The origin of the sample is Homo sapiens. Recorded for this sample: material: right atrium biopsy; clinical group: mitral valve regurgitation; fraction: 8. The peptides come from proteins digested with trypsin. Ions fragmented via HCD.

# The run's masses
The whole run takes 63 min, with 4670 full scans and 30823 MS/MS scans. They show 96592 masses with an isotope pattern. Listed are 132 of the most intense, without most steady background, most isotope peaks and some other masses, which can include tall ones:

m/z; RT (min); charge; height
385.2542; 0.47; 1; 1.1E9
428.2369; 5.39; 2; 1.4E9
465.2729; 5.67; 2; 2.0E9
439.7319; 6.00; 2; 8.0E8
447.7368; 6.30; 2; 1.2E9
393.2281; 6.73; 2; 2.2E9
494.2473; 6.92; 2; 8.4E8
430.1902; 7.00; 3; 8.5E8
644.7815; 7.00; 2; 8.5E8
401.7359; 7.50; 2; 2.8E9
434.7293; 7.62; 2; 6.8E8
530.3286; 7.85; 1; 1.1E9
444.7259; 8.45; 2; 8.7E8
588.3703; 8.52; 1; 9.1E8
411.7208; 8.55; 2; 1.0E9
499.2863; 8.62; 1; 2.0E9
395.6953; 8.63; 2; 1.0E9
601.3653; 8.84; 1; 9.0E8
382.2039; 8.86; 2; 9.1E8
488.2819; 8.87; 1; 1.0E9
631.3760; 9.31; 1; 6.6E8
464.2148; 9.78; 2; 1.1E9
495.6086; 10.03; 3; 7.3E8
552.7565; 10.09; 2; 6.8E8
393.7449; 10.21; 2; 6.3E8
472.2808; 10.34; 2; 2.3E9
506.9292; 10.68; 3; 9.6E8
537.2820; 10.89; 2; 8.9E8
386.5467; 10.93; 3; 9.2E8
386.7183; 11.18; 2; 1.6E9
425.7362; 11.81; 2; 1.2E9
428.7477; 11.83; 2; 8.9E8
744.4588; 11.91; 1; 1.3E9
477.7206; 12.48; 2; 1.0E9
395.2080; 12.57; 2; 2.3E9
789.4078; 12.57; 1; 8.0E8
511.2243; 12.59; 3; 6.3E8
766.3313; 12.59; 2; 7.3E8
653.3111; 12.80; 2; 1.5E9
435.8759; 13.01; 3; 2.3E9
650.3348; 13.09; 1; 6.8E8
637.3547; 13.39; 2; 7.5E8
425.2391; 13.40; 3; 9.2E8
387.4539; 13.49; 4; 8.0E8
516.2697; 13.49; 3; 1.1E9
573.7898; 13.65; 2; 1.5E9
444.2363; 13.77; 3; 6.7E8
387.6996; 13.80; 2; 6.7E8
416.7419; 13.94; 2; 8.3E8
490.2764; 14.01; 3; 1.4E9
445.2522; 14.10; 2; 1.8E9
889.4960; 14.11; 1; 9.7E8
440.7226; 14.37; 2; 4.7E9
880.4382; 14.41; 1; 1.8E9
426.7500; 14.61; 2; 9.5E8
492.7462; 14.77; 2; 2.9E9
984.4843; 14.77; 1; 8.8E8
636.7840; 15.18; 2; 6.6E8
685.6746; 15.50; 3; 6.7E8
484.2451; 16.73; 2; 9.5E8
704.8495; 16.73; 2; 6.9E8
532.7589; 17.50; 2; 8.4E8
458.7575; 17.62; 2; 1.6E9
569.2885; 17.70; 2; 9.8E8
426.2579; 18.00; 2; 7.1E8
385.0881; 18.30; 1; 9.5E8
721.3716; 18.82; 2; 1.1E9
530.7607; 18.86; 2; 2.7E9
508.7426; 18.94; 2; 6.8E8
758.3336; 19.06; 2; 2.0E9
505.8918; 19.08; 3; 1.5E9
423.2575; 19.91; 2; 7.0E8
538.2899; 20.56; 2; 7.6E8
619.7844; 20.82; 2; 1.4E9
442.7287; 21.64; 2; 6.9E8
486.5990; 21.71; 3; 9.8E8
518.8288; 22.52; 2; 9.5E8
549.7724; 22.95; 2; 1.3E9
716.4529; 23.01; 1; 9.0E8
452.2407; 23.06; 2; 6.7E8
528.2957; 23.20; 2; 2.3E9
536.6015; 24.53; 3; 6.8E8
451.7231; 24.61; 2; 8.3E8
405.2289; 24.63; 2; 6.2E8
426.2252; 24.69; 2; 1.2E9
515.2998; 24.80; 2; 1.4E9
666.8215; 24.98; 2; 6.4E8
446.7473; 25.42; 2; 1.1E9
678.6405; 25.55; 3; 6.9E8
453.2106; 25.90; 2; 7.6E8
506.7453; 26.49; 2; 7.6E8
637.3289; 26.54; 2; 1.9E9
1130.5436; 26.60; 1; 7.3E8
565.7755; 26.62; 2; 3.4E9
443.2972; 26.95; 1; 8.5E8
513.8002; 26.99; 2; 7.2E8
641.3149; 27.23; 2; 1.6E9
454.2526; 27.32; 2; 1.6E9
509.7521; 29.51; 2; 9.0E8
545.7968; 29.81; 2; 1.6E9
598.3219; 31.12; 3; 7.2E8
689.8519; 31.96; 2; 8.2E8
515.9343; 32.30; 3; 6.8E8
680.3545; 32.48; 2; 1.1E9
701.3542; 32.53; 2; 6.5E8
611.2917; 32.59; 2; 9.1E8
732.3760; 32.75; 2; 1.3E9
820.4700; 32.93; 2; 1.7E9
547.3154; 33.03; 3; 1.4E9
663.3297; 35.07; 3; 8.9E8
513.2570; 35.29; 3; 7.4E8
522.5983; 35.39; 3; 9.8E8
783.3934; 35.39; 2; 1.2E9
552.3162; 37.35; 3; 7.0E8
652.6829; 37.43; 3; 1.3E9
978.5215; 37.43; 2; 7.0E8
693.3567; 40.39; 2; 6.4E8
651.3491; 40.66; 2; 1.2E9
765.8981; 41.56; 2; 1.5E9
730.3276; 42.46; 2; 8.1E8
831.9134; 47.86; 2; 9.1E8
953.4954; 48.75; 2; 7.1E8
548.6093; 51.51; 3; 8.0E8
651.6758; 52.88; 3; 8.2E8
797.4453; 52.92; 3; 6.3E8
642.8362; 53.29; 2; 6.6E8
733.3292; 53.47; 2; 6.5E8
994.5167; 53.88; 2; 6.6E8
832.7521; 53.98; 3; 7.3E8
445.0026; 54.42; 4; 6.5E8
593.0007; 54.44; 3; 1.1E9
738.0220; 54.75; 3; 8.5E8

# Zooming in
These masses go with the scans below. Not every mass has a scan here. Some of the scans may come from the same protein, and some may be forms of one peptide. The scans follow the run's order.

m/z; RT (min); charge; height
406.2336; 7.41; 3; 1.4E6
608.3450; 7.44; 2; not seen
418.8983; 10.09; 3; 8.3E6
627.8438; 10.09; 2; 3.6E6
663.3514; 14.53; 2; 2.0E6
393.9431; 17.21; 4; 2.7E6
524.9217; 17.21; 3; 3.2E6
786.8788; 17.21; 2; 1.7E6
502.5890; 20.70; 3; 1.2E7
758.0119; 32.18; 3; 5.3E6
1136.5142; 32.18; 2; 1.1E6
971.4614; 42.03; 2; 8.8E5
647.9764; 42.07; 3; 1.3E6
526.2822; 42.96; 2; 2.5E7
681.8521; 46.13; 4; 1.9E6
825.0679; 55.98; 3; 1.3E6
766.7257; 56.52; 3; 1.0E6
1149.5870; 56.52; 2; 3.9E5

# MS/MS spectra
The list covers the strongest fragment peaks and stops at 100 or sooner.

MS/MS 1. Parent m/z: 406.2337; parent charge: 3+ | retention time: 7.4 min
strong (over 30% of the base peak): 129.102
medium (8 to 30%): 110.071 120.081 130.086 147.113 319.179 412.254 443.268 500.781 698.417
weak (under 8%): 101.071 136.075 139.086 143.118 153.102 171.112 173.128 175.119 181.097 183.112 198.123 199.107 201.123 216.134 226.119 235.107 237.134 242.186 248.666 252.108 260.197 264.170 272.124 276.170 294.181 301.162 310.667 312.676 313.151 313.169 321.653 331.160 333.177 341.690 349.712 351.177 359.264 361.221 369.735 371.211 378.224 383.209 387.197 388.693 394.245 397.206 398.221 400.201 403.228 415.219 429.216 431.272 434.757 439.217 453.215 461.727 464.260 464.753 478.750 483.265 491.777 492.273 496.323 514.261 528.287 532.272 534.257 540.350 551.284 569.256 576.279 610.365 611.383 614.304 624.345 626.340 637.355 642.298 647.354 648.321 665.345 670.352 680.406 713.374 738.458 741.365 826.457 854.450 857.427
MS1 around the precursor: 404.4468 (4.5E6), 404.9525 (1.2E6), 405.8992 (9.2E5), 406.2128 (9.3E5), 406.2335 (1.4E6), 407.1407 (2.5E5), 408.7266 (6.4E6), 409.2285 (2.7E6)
Peptide call: SKDFKNHVIK selected as M+1
Reliability: confident
Protein: Sorting nexin-1 (SNX1, Q13596)
Fragment annotation:
| m/z | ion |
|---|---|
| 110.07 | imm. H |
| 120.08 | imm. F |
| 129.10 | y1-H2O+ |
| 130.09 | y1-NH3+ |
| 147.11 | y1+ |
| 198.12 | b2-H2O+ |
| 199.11 | b2-NH3+ |
| 216.13 | b2+ |
| 242.19 | y2-H2O+ |
| 248.67 | y4++ |
| 260.20 | y2+ |
| 313.15 | b3-H2O+ |
| 331.16 | b3+ |
| 351.18 | NHV internal |
| 359.26 | y3+ |
| 361.22 | y6-NH3++ |
| 369.74 | y6++ |
| 429.22 | b7++ |
| 434.76 | y7-NH3++ |
| 443.27 | y7++ |
| 464.26 | NHVI internal |
| 478.75 | b8++ |
| 491.78 | y8-H2O++ |
| 492.27 | y8-NH3++ |
| 496.32 | y4+ |
| 500.78 | y8++ |
| 610.37 | y5+ |
| 738.46 | y6+ |
| 857.43 | b7+ |

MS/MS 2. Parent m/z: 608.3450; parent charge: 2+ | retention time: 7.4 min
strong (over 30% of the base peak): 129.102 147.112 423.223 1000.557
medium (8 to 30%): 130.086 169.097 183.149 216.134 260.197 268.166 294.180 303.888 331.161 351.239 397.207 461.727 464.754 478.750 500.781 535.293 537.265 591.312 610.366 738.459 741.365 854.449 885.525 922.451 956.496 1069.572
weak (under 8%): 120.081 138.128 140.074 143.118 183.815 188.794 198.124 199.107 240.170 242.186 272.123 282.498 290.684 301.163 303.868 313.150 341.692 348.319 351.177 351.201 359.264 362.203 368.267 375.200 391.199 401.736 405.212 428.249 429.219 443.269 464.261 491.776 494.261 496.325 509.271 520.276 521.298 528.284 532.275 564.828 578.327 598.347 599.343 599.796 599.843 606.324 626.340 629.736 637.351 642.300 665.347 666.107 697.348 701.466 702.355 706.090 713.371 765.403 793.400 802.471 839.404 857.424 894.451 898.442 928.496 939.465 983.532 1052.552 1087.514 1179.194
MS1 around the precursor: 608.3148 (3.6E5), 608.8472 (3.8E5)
Peptide call: SKDFKNHVIK
Reliability: confident
Protein: Sorting nexin-1 (SNX1, Q13596)
Fragment annotation:
| m/z | ion |
|---|---|
| 120.08 | imm. F |
| 129.10 | y1-H2O+ |
| 130.09 | y1-NH3+ |
| 147.11 | y1+ |
| 198.12 | b2-H2O+ |
| 199.11 | b2-NH3+ |
| 216.13 | b2+ |
| 242.19 | y2-H2O+ |
| 260.20 | y2+ |
| 313.15 | b3-H2O+ |
| 331.16 | b3+ |
| 351.18 | NHV internal |
| 359.26 | y3+ |
| 391.20 | KDF internal |
| 429.22 | b7++ |
| 443.27 | y7++ |
| 464.26 | NHVI internal |
| 478.75 | b8++ |
| 491.78 | y8-H2O++ |
| 496.33 | y4+ |
| 500.78 | y8++ |
| 535.29 | b9++ |
| 564.83 | y9++ |
| 578.33 | a5+ |
| 599.34 | precursor-H2O++ |
| 606.32 | b5+ |
| 610.37 | y5+ |
| 702.36 | b6-H2O+ |
| 738.46 | y6+ |
| 857.42 | b7+ |
| 885.53 | y7+ |
| 928.50 | a8+ |
| 939.47 | b8-NH3+ |
| 956.50 | b8+ |
| 983.53 | y8-NH3+ |
| 1000.56 | y8+ |
| 1052.55 | b9-NH3+ |
| 1069.57 | b9+ |
Likely co-fragmented peptide: SGRLNHQEFK (2+, m/z 608.31): y2+ 294.18, b3+ 301.16, y3+ 423.22, b6+ 665.35, b7+ 793.40, b8+ 922.45

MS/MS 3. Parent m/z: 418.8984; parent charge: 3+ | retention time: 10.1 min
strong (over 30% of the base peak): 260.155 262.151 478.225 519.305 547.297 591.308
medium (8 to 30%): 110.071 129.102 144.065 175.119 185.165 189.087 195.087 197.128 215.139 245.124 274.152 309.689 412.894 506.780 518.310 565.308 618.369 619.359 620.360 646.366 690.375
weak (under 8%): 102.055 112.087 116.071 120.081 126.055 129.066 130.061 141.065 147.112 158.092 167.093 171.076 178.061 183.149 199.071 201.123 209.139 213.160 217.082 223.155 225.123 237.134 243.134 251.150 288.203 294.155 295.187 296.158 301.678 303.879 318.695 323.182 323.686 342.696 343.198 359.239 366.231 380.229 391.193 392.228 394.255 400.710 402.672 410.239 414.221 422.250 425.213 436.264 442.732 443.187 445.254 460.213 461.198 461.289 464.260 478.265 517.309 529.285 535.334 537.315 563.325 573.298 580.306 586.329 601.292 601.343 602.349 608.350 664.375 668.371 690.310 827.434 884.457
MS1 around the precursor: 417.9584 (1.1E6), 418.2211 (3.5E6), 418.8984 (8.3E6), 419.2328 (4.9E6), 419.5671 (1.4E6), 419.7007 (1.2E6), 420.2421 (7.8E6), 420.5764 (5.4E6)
Peptide call: ELKGHVISESR
Reliability: confident
Protein: F-box only protein 40 (FBXO40, Q9UH90)
Fragment annotation:
| m/z | ion |
|---|---|
| 102.06 | a1+ |
| 110.07 | imm. H |
| 112.09 | imm. R-NH3 |
| 158.09 | y1-NH3+ |
| 167.09 | GH-CO internal |
| 175.12 | y1+ |
| 185.17 | VI-CO internal |
| 189.09 | SE-CO internal |
| 195.09 | GH internal |
| 199.07 | SE-H2O internal |
| 201.12 | IS internal |
| 209.14 | HV-CO internal |
| 213.16 | VI internal |
| 215.14 | a2+ |
| 217.08 | SE internal |
| 225.12 | b2-H2O+ |
| 237.13 | HV internal |
| 243.13 | b2+ |
| 245.12 | y2-NH3+ |
| 262.15 | y2+ |
| 274.15 | b5-H2O++ |
| 294.16 | GHV internal |
| 296.16 | y5++ |
| 323.18 | KGH internal |
| 323.69 | b6-H2O++ |
| 380.23 | b7-H2O++ |
| 391.19 | y3+ |
| 410.24 | b4-H2O+ |
| 412.89 | precursor-H2O+++ |
| 414.22 | y7++ |
| 422.25 | KGHV internal |
| 436.26 | LKGH internal |
| 442.73 | y8++ |
| 460.21 | y4-H2O+ |
| 461.20 | y4-NH3+ |
| 478.23 | y4+ |
| 506.78 | y9++ |
| 537.32 | a5+ |
| 547.30 | b5-H2O+ |
| 563.33 | y10++ |
| 565.31 | b5+ |
| 573.30 | y5-H2O+ |
| 591.31 | y5+ |
| 646.37 | b6-H2O+ |
| 664.38 | b6+ |
| 690.38 | y6+ |
| 827.43 | y7+ |
| 884.46 | y8+ |

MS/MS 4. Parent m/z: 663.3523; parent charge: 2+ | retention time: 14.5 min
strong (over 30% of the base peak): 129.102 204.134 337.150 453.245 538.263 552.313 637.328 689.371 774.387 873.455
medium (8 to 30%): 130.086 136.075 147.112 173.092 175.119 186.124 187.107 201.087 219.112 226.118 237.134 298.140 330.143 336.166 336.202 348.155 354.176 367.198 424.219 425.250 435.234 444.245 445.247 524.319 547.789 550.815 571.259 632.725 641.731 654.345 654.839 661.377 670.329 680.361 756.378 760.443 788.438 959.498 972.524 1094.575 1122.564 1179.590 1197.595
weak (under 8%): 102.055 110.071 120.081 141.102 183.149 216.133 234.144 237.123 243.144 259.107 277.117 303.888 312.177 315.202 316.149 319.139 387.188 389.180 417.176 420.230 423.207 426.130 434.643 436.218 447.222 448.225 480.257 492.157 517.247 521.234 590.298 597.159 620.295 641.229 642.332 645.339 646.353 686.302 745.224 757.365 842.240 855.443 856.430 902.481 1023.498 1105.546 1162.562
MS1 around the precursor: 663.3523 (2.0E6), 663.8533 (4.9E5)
Peptide call: [Gln->pyro-Glu]-QNKVVHVNGYGK
Reliability: confident
Protein: Dihydrolipoyl dehydrogenase, mitochondrial (DLD, P09622)
Fragment annotation:
| m/z | ion |
|---|---|
| 110.07 | imm. H |
| 129.10 | y1-H2O+ |
| 130.09 | y1-NH3+ |
| 136.08 | imm. Y |
| 147.11 | y1+ |
| 186.12 | y2-H2O+ |
| 187.11 | y2-NH3+ |
| 204.13 | y2+ |
| 237.13 | VH internal |
| 243.14 | NK internal |
| 336.17 | b3-H2O+ |
| 336.20 | VVH internal |
| 337.15 | b3-NH3+ |
| 354.18 | b3+ |
| 367.20 | y3+ |
| 424.22 | y4+ |
| 425.25 | a4+ |
| 435.23 | b4-H2O+ |
| 436.22 | b4-NH3+ |
| 453.25 | b4+ |
| 480.26 | b9++ |
| 521.23 | y5-NH3+ |
| 524.32 | a5+ |
| 538.26 | y5+ |
| 550.82 | y10++ |
| 552.31 | b5+ |
| 590.30 | b11++ |
| 637.33 | y6+ |
| 654.35 | precursor-H2O++ |
| 654.84 | precursor-NH3++ |
| 661.38 | a6+ |
| 689.37 | b6+ |
| 757.37 | y7-NH3+ |
| 760.44 | a7+ |
| 774.39 | y7+ |
| 788.44 | b7+ |
| 856.43 | y8-NH3+ |
| 873.46 | y8+ |
| 902.48 | b8+ |
| 959.50 | b9+ |
| 972.52 | y9+ |
| 1094.58 | a10+ |
| 1105.55 | b10-NH3+ |
| 1122.56 | b10+ |
| 1162.56 | b11-NH3+ |
| 1179.59 | b11+ |

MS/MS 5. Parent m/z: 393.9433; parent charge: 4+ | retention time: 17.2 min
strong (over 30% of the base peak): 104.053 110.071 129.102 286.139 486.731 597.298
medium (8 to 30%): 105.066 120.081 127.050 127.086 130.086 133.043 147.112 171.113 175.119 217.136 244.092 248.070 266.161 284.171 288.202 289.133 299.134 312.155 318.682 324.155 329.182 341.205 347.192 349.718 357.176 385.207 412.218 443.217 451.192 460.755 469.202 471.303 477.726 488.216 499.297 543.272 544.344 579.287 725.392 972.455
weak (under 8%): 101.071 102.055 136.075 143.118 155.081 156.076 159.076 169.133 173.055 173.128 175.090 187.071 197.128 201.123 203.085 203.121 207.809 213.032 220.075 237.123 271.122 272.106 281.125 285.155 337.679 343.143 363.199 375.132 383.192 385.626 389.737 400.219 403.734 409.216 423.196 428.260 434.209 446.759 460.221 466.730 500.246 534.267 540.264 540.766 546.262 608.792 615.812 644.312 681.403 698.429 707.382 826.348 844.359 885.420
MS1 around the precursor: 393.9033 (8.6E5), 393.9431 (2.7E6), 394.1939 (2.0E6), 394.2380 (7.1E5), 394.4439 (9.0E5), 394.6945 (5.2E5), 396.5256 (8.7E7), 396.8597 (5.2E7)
Peptide call: LGDAMLSC[Carbamidomethyl]KPSEHK
Reliability: confident
Protein: F-box only protein 40 (FBXO40, Q9UH90)
Fragment annotation:
| m/z | ion |
|---|---|
| 102.06 | imm. E |
| 104.05 | imm. M |
| 110.07 | imm. H |
| 129.10 | y1-H2O+ |
| 130.09 | y1-NH3+ |
| 133.04 | imm. C(cam) |
| 143.12 | a2+ |
| 147.11 | y1+ |
| 159.08 | DA-CO internal |
| 171.11 | b2+ |
| 173.06 | GD internal |
| 173.13 | LS-CO internal |
| 175.09 | AM-CO internal |
| 187.07 | DA internal |
| 201.12 | LS internal |
| 203.09 | AM internal |
| 220.08 | SC[Carbamidomethyl]-CO internal |
| 244.09 | GDA internal |
| 248.07 | SC[Carbamidomethyl] internal |
| 266.16 | y2-H2O+ |
| 284.17 | y2+ |
| 286.14 | b3+ |
| 289.13 | C[Carbamidomethyl]K internal |
| 329.18 | a4+ |
| 357.18 | b4+ |
| 363.20 | y6++ |
| 375.13 | GDAM internal |
| 434.21 | y7-H2O++ |
| 443.22 | y7++ |
| 451.19 | PSEH internal |
| 460.22 | a5+ |
| 477.73 | y8-H2O++ |
| 486.73 | y8++ |
| 488.22 | b5+ |
| 500.25 | y4+ |
| 534.27 | y9-H2O++ |
| 543.27 | y9++ |
| 579.29 | y5-H2O+ |
| 597.30 | y5+ |
| 608.79 | y10++ |
| 644.31 | y11++ |
| 707.38 | y6-H2O+ |
| 725.39 | y6+ |
| 885.42 | y7+ |
| 972.46 | y8+ |

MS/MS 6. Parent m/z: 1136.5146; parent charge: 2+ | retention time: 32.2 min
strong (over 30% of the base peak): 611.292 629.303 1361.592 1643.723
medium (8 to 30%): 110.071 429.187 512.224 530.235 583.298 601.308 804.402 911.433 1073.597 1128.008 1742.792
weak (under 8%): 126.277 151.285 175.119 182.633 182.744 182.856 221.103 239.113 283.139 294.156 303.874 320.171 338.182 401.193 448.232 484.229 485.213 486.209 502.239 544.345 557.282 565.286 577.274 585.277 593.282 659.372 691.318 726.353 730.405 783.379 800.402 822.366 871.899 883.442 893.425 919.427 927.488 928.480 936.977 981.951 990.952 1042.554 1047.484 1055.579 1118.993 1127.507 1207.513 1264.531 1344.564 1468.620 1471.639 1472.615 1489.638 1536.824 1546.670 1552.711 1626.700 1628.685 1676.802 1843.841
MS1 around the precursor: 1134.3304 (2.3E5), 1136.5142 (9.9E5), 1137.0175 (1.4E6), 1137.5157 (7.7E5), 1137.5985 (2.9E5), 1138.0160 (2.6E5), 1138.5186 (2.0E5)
Peptide call: SGFHTVPGQPGC[Carbamidomethyl]QDINEC[Carbamidomethyl]LR
Reliability: confident
Protein: Prolow-density lipoprotein receptor-related protein 1 (LRP1, Q07954)
Fragment annotation:
| m/z | ion |
|---|---|
| 110.07 | imm. H |
| 175.12 | y1+ |
| 221.10 | HT-H2O internal |
| 239.11 | HT internal |
| 283.14 | PGQ internal |
| 320.17 | HTV-H2O internal |
| 338.18 | HTV internal |
| 401.19 | a4+ |
| 429.19 | b4+ |
| 448.23 | y3+ |
| 502.24 | a5+ |
| 512.22 | b5-H2O+ |
| 530.24 | b5+ |
| 577.27 | y4+ |
| 601.31 | a6+ |
| 611.29 | b6-H2O+ |
| 629.30 | b6+ |
| 691.32 | y5+ |
| 726.35 | b7+ |
| 783.38 | b8+ |
| 804.40 | y6+ |
| 822.37 | y14++ |
| 871.90 | y15++ |
| 883.44 | a9+ |
| 893.43 | b9-H2O+ |
| 911.43 | b9+ |
| 919.43 | y7+ |
| 981.95 | y17-H2O++ |
| 990.95 | y17++ |
| 1047.48 | y8+ |
| 1127.51 | precursor-H2O++ |
| 1128.01 | precursor-NH3++ |
| 1207.51 | y9+ |
| 1264.53 | y10+ |
| 1344.56 | y11-NH3+ |
| 1361.59 | y11+ |
| 1468.62 | b14+ |
| 1471.64 | y12-H2O+ |
| 1472.62 | y12-NH3+ |
| 1489.64 | y12+ |
| 1546.67 | y13+ |
| 1626.70 | y14-NH3+ |
| 1643.72 | y14+ |
| 1742.79 | y15+ |
| 1843.84 | y16+ |

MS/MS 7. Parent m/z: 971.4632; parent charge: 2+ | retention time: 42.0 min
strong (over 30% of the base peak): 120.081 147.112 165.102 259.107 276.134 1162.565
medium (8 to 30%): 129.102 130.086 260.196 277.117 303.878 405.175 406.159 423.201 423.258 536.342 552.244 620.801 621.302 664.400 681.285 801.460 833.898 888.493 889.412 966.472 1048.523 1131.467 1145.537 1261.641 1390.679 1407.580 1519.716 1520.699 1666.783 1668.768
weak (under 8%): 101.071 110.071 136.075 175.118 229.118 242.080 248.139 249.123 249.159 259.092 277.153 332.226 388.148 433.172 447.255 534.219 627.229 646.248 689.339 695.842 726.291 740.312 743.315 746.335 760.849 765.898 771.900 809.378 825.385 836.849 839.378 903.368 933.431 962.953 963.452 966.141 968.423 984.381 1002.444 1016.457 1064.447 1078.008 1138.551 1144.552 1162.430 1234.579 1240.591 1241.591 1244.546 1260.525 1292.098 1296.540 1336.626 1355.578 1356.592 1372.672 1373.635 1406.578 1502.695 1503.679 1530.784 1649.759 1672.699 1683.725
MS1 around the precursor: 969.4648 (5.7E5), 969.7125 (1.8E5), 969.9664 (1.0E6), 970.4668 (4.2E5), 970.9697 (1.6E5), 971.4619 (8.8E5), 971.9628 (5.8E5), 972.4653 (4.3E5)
Peptide call: FQFEEVNC[Carbamidomethyl]SHQLYIK
Reliability: confident
Protein: Isoform 6 of Titin (TTN, Q8WZ42-6)
Fragment annotation:
| m/z | ion |
|---|---|
| 101.07 | imm. Q |
| 110.07 | imm. H |
| 120.08 | imm. F |
| 129.10 | y1-H2O+ |
| 130.09 | y1-NH3+ |
| 136.08 | imm. Y |
| 147.11 | y1+ |
| 229.12 | EV internal |
| 248.14 | a2+ |
| 249.12 | FE-CO internal |
| 249.16 | LY-CO internal |
| 259.09 | EE internal |
| 259.11 | b2-NH3+ |
| 260.20 | y2+ |
| 276.13 | b2+ |
| 277.12 | FE internal |
| 277.15 | LY internal |
| 388.15 | FEE-H2O internal |
| 405.18 | QFE internal |
| 406.16 | FEE internal |
| 423.20 | b3+ |
| 423.26 | y3+ |
| 534.22 | QFEE internal |
| 536.34 | y4+ |
| 552.24 | b4+ |
| 664.40 | y5+ |
| 681.29 | b5+ |
| 695.84 | y11++ |
| 801.46 | y6+ |
| 825.39 | y13-NH3++ |
| 833.90 | y13++ |
| 888.49 | y7+ |
| 962.95 | precursor-NH3++ |
| 963.45 | precursor-NH3++ isotope |
| 1048.52 | y8+ |
| 1144.55 | y9-H2O+ |
| 1145.54 | y9-NH3+ |
| 1162.57 | y9+ |
| 1261.64 | y10+ |
| 1372.67 | y11-H2O+ |
| 1390.68 | y11+ |
| 1406.58 | b11+ |
| 1502.70 | y12-NH3+ |
| 1519.72 | y12+ |
| 1649.76 | y13-NH3+ |
| 1666.78 | y13+ |

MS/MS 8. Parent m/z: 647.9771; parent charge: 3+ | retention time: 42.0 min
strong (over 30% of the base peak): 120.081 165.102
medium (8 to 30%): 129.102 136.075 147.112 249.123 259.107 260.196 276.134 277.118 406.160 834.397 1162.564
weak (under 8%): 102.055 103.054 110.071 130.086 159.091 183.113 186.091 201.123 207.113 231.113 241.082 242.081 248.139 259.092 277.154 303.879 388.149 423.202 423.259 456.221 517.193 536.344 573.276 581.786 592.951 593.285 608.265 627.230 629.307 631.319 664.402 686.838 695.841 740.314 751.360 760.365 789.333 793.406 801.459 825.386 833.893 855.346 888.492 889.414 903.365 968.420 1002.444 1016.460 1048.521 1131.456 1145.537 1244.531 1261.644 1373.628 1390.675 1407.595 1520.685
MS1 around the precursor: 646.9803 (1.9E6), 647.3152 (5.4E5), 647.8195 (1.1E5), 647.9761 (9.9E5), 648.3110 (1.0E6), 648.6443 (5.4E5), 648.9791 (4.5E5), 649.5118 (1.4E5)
Same neutral mass as scan 7, in a different charge state and at about the same time. Shared peaks include scan 7's y6+, y7+, y8+, y9+, y10+, y11+, y11++ and y13++.
Peptide call: FQFEEVNC[Carbamidomethyl]SHQLYIK
Reliability: confident
Protein: Isoform 6 of Titin (TTN, Q8WZ42-6)
Fragment annotation:
| m/z | ion |
|---|---|
| 102.06 | imm. E |
| 110.07 | imm. H |
| 120.08 | imm. F |
| 129.10 | y1-H2O+ |
| 130.09 | y1-NH3+ |
| 136.08 | imm. Y |
| 147.11 | y1+ |
| 241.08 | EE-H2O internal |
| 248.14 | a2+ |
| 249.12 | FE-CO internal |
| 259.09 | EE internal |
| 259.11 | b2-NH3+ |
| 260.20 | y2+ |
| 276.13 | b2+ |
| 277.12 | FE internal |
| 277.15 | LY internal |
| 388.15 | FEE-H2O internal |
| 406.16 | FEE internal |
| 423.20 | b3+ |
| 423.26 | y3+ |
| 536.34 | y4+ |
| 573.28 | y9-NH3++ |
| 581.79 | y9++ |
| 631.32 | y10++ |
| 664.40 | y5+ |
| 686.84 | y11-H2O++ |
| 695.84 | y11++ |
| 751.36 | y12-H2O++ |
| 760.37 | y12++ |
| 801.46 | y6+ |
| 825.39 | y13-NH3++ |
| 833.89 | y13++ |
| 834.40 | y13++ isotope |
| 888.49 | y7+ |
| 1048.52 | y8+ |
| 1145.54 | y9-NH3+ |
| 1162.56 | y9+ |
| 1261.64 | y10+ |
| 1390.68 | y11+ |

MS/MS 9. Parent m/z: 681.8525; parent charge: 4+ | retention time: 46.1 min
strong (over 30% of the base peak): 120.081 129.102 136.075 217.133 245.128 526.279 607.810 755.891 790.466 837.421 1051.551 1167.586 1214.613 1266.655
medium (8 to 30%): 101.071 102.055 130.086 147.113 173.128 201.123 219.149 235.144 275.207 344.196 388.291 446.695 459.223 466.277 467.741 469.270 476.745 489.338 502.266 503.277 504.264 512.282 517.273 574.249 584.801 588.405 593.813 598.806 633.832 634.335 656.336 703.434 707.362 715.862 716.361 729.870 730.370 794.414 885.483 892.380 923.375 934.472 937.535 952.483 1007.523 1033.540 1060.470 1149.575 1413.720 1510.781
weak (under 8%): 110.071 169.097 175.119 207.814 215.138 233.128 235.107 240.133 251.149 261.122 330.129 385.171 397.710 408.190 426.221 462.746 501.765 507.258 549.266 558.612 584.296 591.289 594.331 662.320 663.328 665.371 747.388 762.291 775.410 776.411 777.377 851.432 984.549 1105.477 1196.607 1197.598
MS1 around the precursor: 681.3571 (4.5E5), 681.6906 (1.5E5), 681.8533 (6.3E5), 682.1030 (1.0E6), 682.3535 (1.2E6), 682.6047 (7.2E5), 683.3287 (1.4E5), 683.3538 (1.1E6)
Peptide call: SKLHQAEGTVYPFVDDFSDVTIKK
Reliability: confident
Protein: Isoform 6 of Titin (TTN, Q8WZ42-6)
Fragment annotation:
| m/z | ion |
|---|---|
| 101.07 | imm. Q |
| 102.06 | imm. E |
| 110.07 | imm. H |
| 120.08 | imm. F |
| 129.10 | y1-H2O+ |
| 130.09 | y1-NH3+ |
| 136.08 | imm. Y |
| 147.11 | y1+ |
| 173.13 | TV-CO internal |
| 201.12 | TV internal |
| 215.14 | TI internal |
| 217.13 | PF-CO internal |
| 233.13 | YP-CO internal |
| 235.11 | FS internal |
| 245.13 | PF internal |
| 251.15 | LH internal |
| 261.12 | YP internal |
| 275.21 | y2+ |
| 330.13 | VDD internal |
| 344.20 | PFV internal |
| 388.29 | y3+ |
| 397.71 | b7++ |
| 408.19 | YPF internal |
| 426.22 | b8++ |
| 459.22 | PFVD internal |
| 466.28 | b4+ |
| 467.74 | b9-H2O++ |
| 469.27 | y8++ |
| 476.75 | b9++ |
| 489.34 | y4+ |
| 504.26 | y13+++ |
| 507.26 | VYPF internal |
| 517.27 | b10-H2O++ |
| 526.28 | b10++ |
| 558.61 | y14+++ |
| 574.25 | PFVDD internal |
| 584.30 | y10++ |
| 584.80 | y10++ isotope |
| 588.41 | y5+ |
| 594.33 | b5+ |
| 598.81 | b11-H2O++ |
| 607.81 | b11++ |
| 633.83 | y11++ |
| 634.34 | y11++ isotope |
| 656.34 | b12++ |
| 665.37 | b6+ |
| 703.43 | y6+ |
| 707.36 | y12++ |
| 729.87 | b13++ |
| 730.37 | b13++ isotope |
| 755.89 | y13++ |
| 790.47 | y7+ |
| 794.41 | b7+ |
| 837.42 | y14++ |
| 851.43 | b8+ |
| 934.47 | b9-H2O+ |
| 937.54 | y8+ |
| 952.48 | b9+ |
| 1033.54 | b10-H2O+ |
| 1051.55 | b10+ |
| 1149.58 | y10-H2O+ |
| 1167.59 | y10+ |
| 1196.61 | b11-H2O+ |
| 1214.61 | b11+ |
| 1266.66 | y11+ |
| 1413.72 | y12+ |
| 1510.78 | y13+ |

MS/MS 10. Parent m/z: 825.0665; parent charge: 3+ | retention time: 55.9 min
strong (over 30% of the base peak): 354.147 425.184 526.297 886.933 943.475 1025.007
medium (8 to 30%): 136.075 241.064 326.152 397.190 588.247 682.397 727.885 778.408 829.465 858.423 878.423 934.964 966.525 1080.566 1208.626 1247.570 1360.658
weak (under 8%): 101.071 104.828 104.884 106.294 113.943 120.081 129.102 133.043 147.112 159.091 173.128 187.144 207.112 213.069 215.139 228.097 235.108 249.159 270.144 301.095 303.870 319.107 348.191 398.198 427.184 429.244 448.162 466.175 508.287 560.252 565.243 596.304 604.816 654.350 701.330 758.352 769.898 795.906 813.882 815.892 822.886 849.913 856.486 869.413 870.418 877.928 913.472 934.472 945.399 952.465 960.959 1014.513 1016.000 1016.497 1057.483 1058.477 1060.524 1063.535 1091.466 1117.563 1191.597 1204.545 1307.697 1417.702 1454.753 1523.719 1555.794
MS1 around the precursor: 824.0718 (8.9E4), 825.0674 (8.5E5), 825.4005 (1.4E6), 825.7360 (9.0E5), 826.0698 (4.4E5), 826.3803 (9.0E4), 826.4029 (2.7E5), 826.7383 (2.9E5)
Peptide call: C[Pyro-carbamidomethyl]PLAYLGC[Carbamidomethyl]TFVQNHFRPPGQK
Reliability: leaning
Protein: F-box only protein 40 (FBXO40, Q9UH90), if the peptide is right
Fragment annotation:
| m/z | ion |
|---|---|
| 101.07 | imm. Q |
| 120.08 | imm. F |
| 129.10 | y1-H2O+ |
| 133.04 | imm. C(cam) |
| 136.08 | imm. Y |
| 147.11 | y1+ |
| 207.11 | AY-CO internal |
| 213.07 | a2+ |
| 235.11 | AY internal |
| 241.06 | b2+ |
| 301.10 | GC[Carbamidomethyl]T-H2O internal |
| 319.11 | GC[Carbamidomethyl]T internal |
| 326.15 | a3+ |
| 348.19 | LAY internal |
| 354.15 | b3+ |
| 397.19 | a4+ |
| 425.18 | b4+ |
| 429.24 | y4+ |
| 466.18 | GC[Carbamidomethyl]TF internal |
| 526.30 | y5+ |
| 560.25 | a5+ |
| 588.25 | b5+ |
| 596.30 | y10-NH3++ |
| 604.82 | y10++ |
| 654.35 | y11++ |
| 682.40 | y6+ |
| 701.33 | b6+ |
| 727.89 | y12++ |
| 758.35 | b7+ |
| 769.90 | y13-NH3++ |
| 778.41 | y13++ |
| 829.47 | y7+ |
| 849.91 | y14-NH3++ |
| 858.42 | y14++ |
| 877.93 | y15-H2O++ |
| 878.42 | y15-NH3++ |
| 886.93 | y15++ |
| 934.47 | y16-H2O++ |
| 934.96 | y16-NH3++ |
| 943.48 | y16++ |
| 966.53 | y8+ |
| 1016.00 | y17-H2O++ |
| 1016.50 | y17-NH3++ |
| 1025.01 | y17++ |
| 1060.52 | y18++ |
| 1063.54 | y9-NH3+ |
| 1080.57 | y9+ |
| 1191.60 | y10-NH3+ |
| 1208.63 | y10+ |
| 1307.70 | y11+ |
| 1454.75 | y12+ |

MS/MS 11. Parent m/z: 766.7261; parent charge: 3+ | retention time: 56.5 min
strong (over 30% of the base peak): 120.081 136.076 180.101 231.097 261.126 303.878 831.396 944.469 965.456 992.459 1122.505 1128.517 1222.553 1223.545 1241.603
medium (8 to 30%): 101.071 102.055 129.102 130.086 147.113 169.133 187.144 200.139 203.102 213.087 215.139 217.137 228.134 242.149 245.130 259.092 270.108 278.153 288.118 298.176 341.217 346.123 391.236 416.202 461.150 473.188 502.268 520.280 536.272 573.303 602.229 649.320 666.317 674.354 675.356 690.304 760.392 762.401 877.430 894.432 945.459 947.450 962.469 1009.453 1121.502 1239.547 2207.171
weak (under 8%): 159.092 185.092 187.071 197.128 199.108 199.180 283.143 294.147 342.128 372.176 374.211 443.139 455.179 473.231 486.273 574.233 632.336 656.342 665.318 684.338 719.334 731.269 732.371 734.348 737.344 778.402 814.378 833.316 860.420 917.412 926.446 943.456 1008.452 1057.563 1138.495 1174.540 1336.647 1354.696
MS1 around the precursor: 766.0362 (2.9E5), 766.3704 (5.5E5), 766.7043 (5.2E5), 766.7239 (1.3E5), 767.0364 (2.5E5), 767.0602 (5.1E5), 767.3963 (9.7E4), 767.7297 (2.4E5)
Peptide call: EHLIDELDYILLPTEGWNK
Reliability: fairly confident
Protein: Ubiquitin carboxyl-terminal hydrolase 15 (USP15, Q9Y4E8)
Fragment annotation:
| m/z | ion |
|---|---|
| 102.06 | a1+ |
| 129.10 | y1-H2O+ |
| 130.09 | y1-NH3+ |
| 136.08 | imm. Y |
| 147.11 | y1+ |
| 159.09 | imm. W |
| 270.11 | TEG-H2O internal |
| 288.12 | TEG internal |
| 416.20 | y7++ |
| 473.19 | DELD internal |
| 520.28 | y9-H2O++ |
| 719.33 | b6-H2O+ |
| 734.35 | y6+ |
| 737.34 | b6+ |
| 814.38 | y7-NH3+ |
| 831.40 | y7+ |
| 947.45 | b8-H2O+ |
| 965.46 | b8+ |
| 1057.56 | y9+ |
| 1128.52 | b9+ |
| 1241.60 | b10+ |
| 1354.70 | b11+ |

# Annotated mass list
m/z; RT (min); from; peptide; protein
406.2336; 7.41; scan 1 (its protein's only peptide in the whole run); SKDFKNHVIK selected as M+1; SNX1 (rests on one peptide)
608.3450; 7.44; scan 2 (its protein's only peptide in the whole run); SKDFKNHVIK; SNX1 (rests on one peptide)
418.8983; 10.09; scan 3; ELKGHVISESR; FBXO40
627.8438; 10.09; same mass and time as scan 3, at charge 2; ELKGHVISESR; FBXO40
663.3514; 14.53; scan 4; [Gln->pyro-Glu]-QNKVVHVNGYGK; DLD
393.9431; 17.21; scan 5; LGDAMLSC[Carbamidomethyl]KPSEHK; FBXO40
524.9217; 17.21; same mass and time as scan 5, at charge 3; LGDAMLSC[Carbamidomethyl]KPSEHK; FBXO40
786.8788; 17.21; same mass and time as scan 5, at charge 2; LGDAMLSC[Carbamidomethyl]KPSEHK; FBXO40
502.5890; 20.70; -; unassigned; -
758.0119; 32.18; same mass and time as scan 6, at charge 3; SGFHTVPGQPGC[Carbamidomethyl]QDINEC[Carbamidomethyl]LR; LRP1
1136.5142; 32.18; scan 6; SGFHTVPGQPGC[Carbamidomethyl]QDINEC[Carbamidomethyl]LR; LRP1
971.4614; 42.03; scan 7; FQFEEVNC[Carbamidomethyl]SHQLYIK; TTN
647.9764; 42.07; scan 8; FQFEEVNC[Carbamidomethyl]SHQLYIK; TTN
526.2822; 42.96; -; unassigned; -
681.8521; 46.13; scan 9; SKLHQAEGTVYPFVDDFSDVTIKK; TTN
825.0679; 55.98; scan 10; C[Pyro-carbamidomethyl]PLAYLGC[Carbamidomethyl]TFVQNHFRPPGQK (uncertain); FBXO40, if the peptide is right
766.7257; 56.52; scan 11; EHLIDELDYILLPTEGWNK; USP15
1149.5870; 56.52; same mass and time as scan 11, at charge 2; EHLIDELDYILLPTEGWNK; USP15

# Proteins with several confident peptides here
- Scans 3 and 5: 2 peptides of F-box only protein 40 (FBXO40, Q9UH90). These scans cover residues 363-376 and 407-417 of its 709 residues. Scan 10 may belong here too.
- Scans 7, 8 and 9: 2 peptides of Isoform 6 of Titin (TTN, Q8WZ42-6). These scans cover residues 4205-4219 and 4370-4393 of its 5604 residues.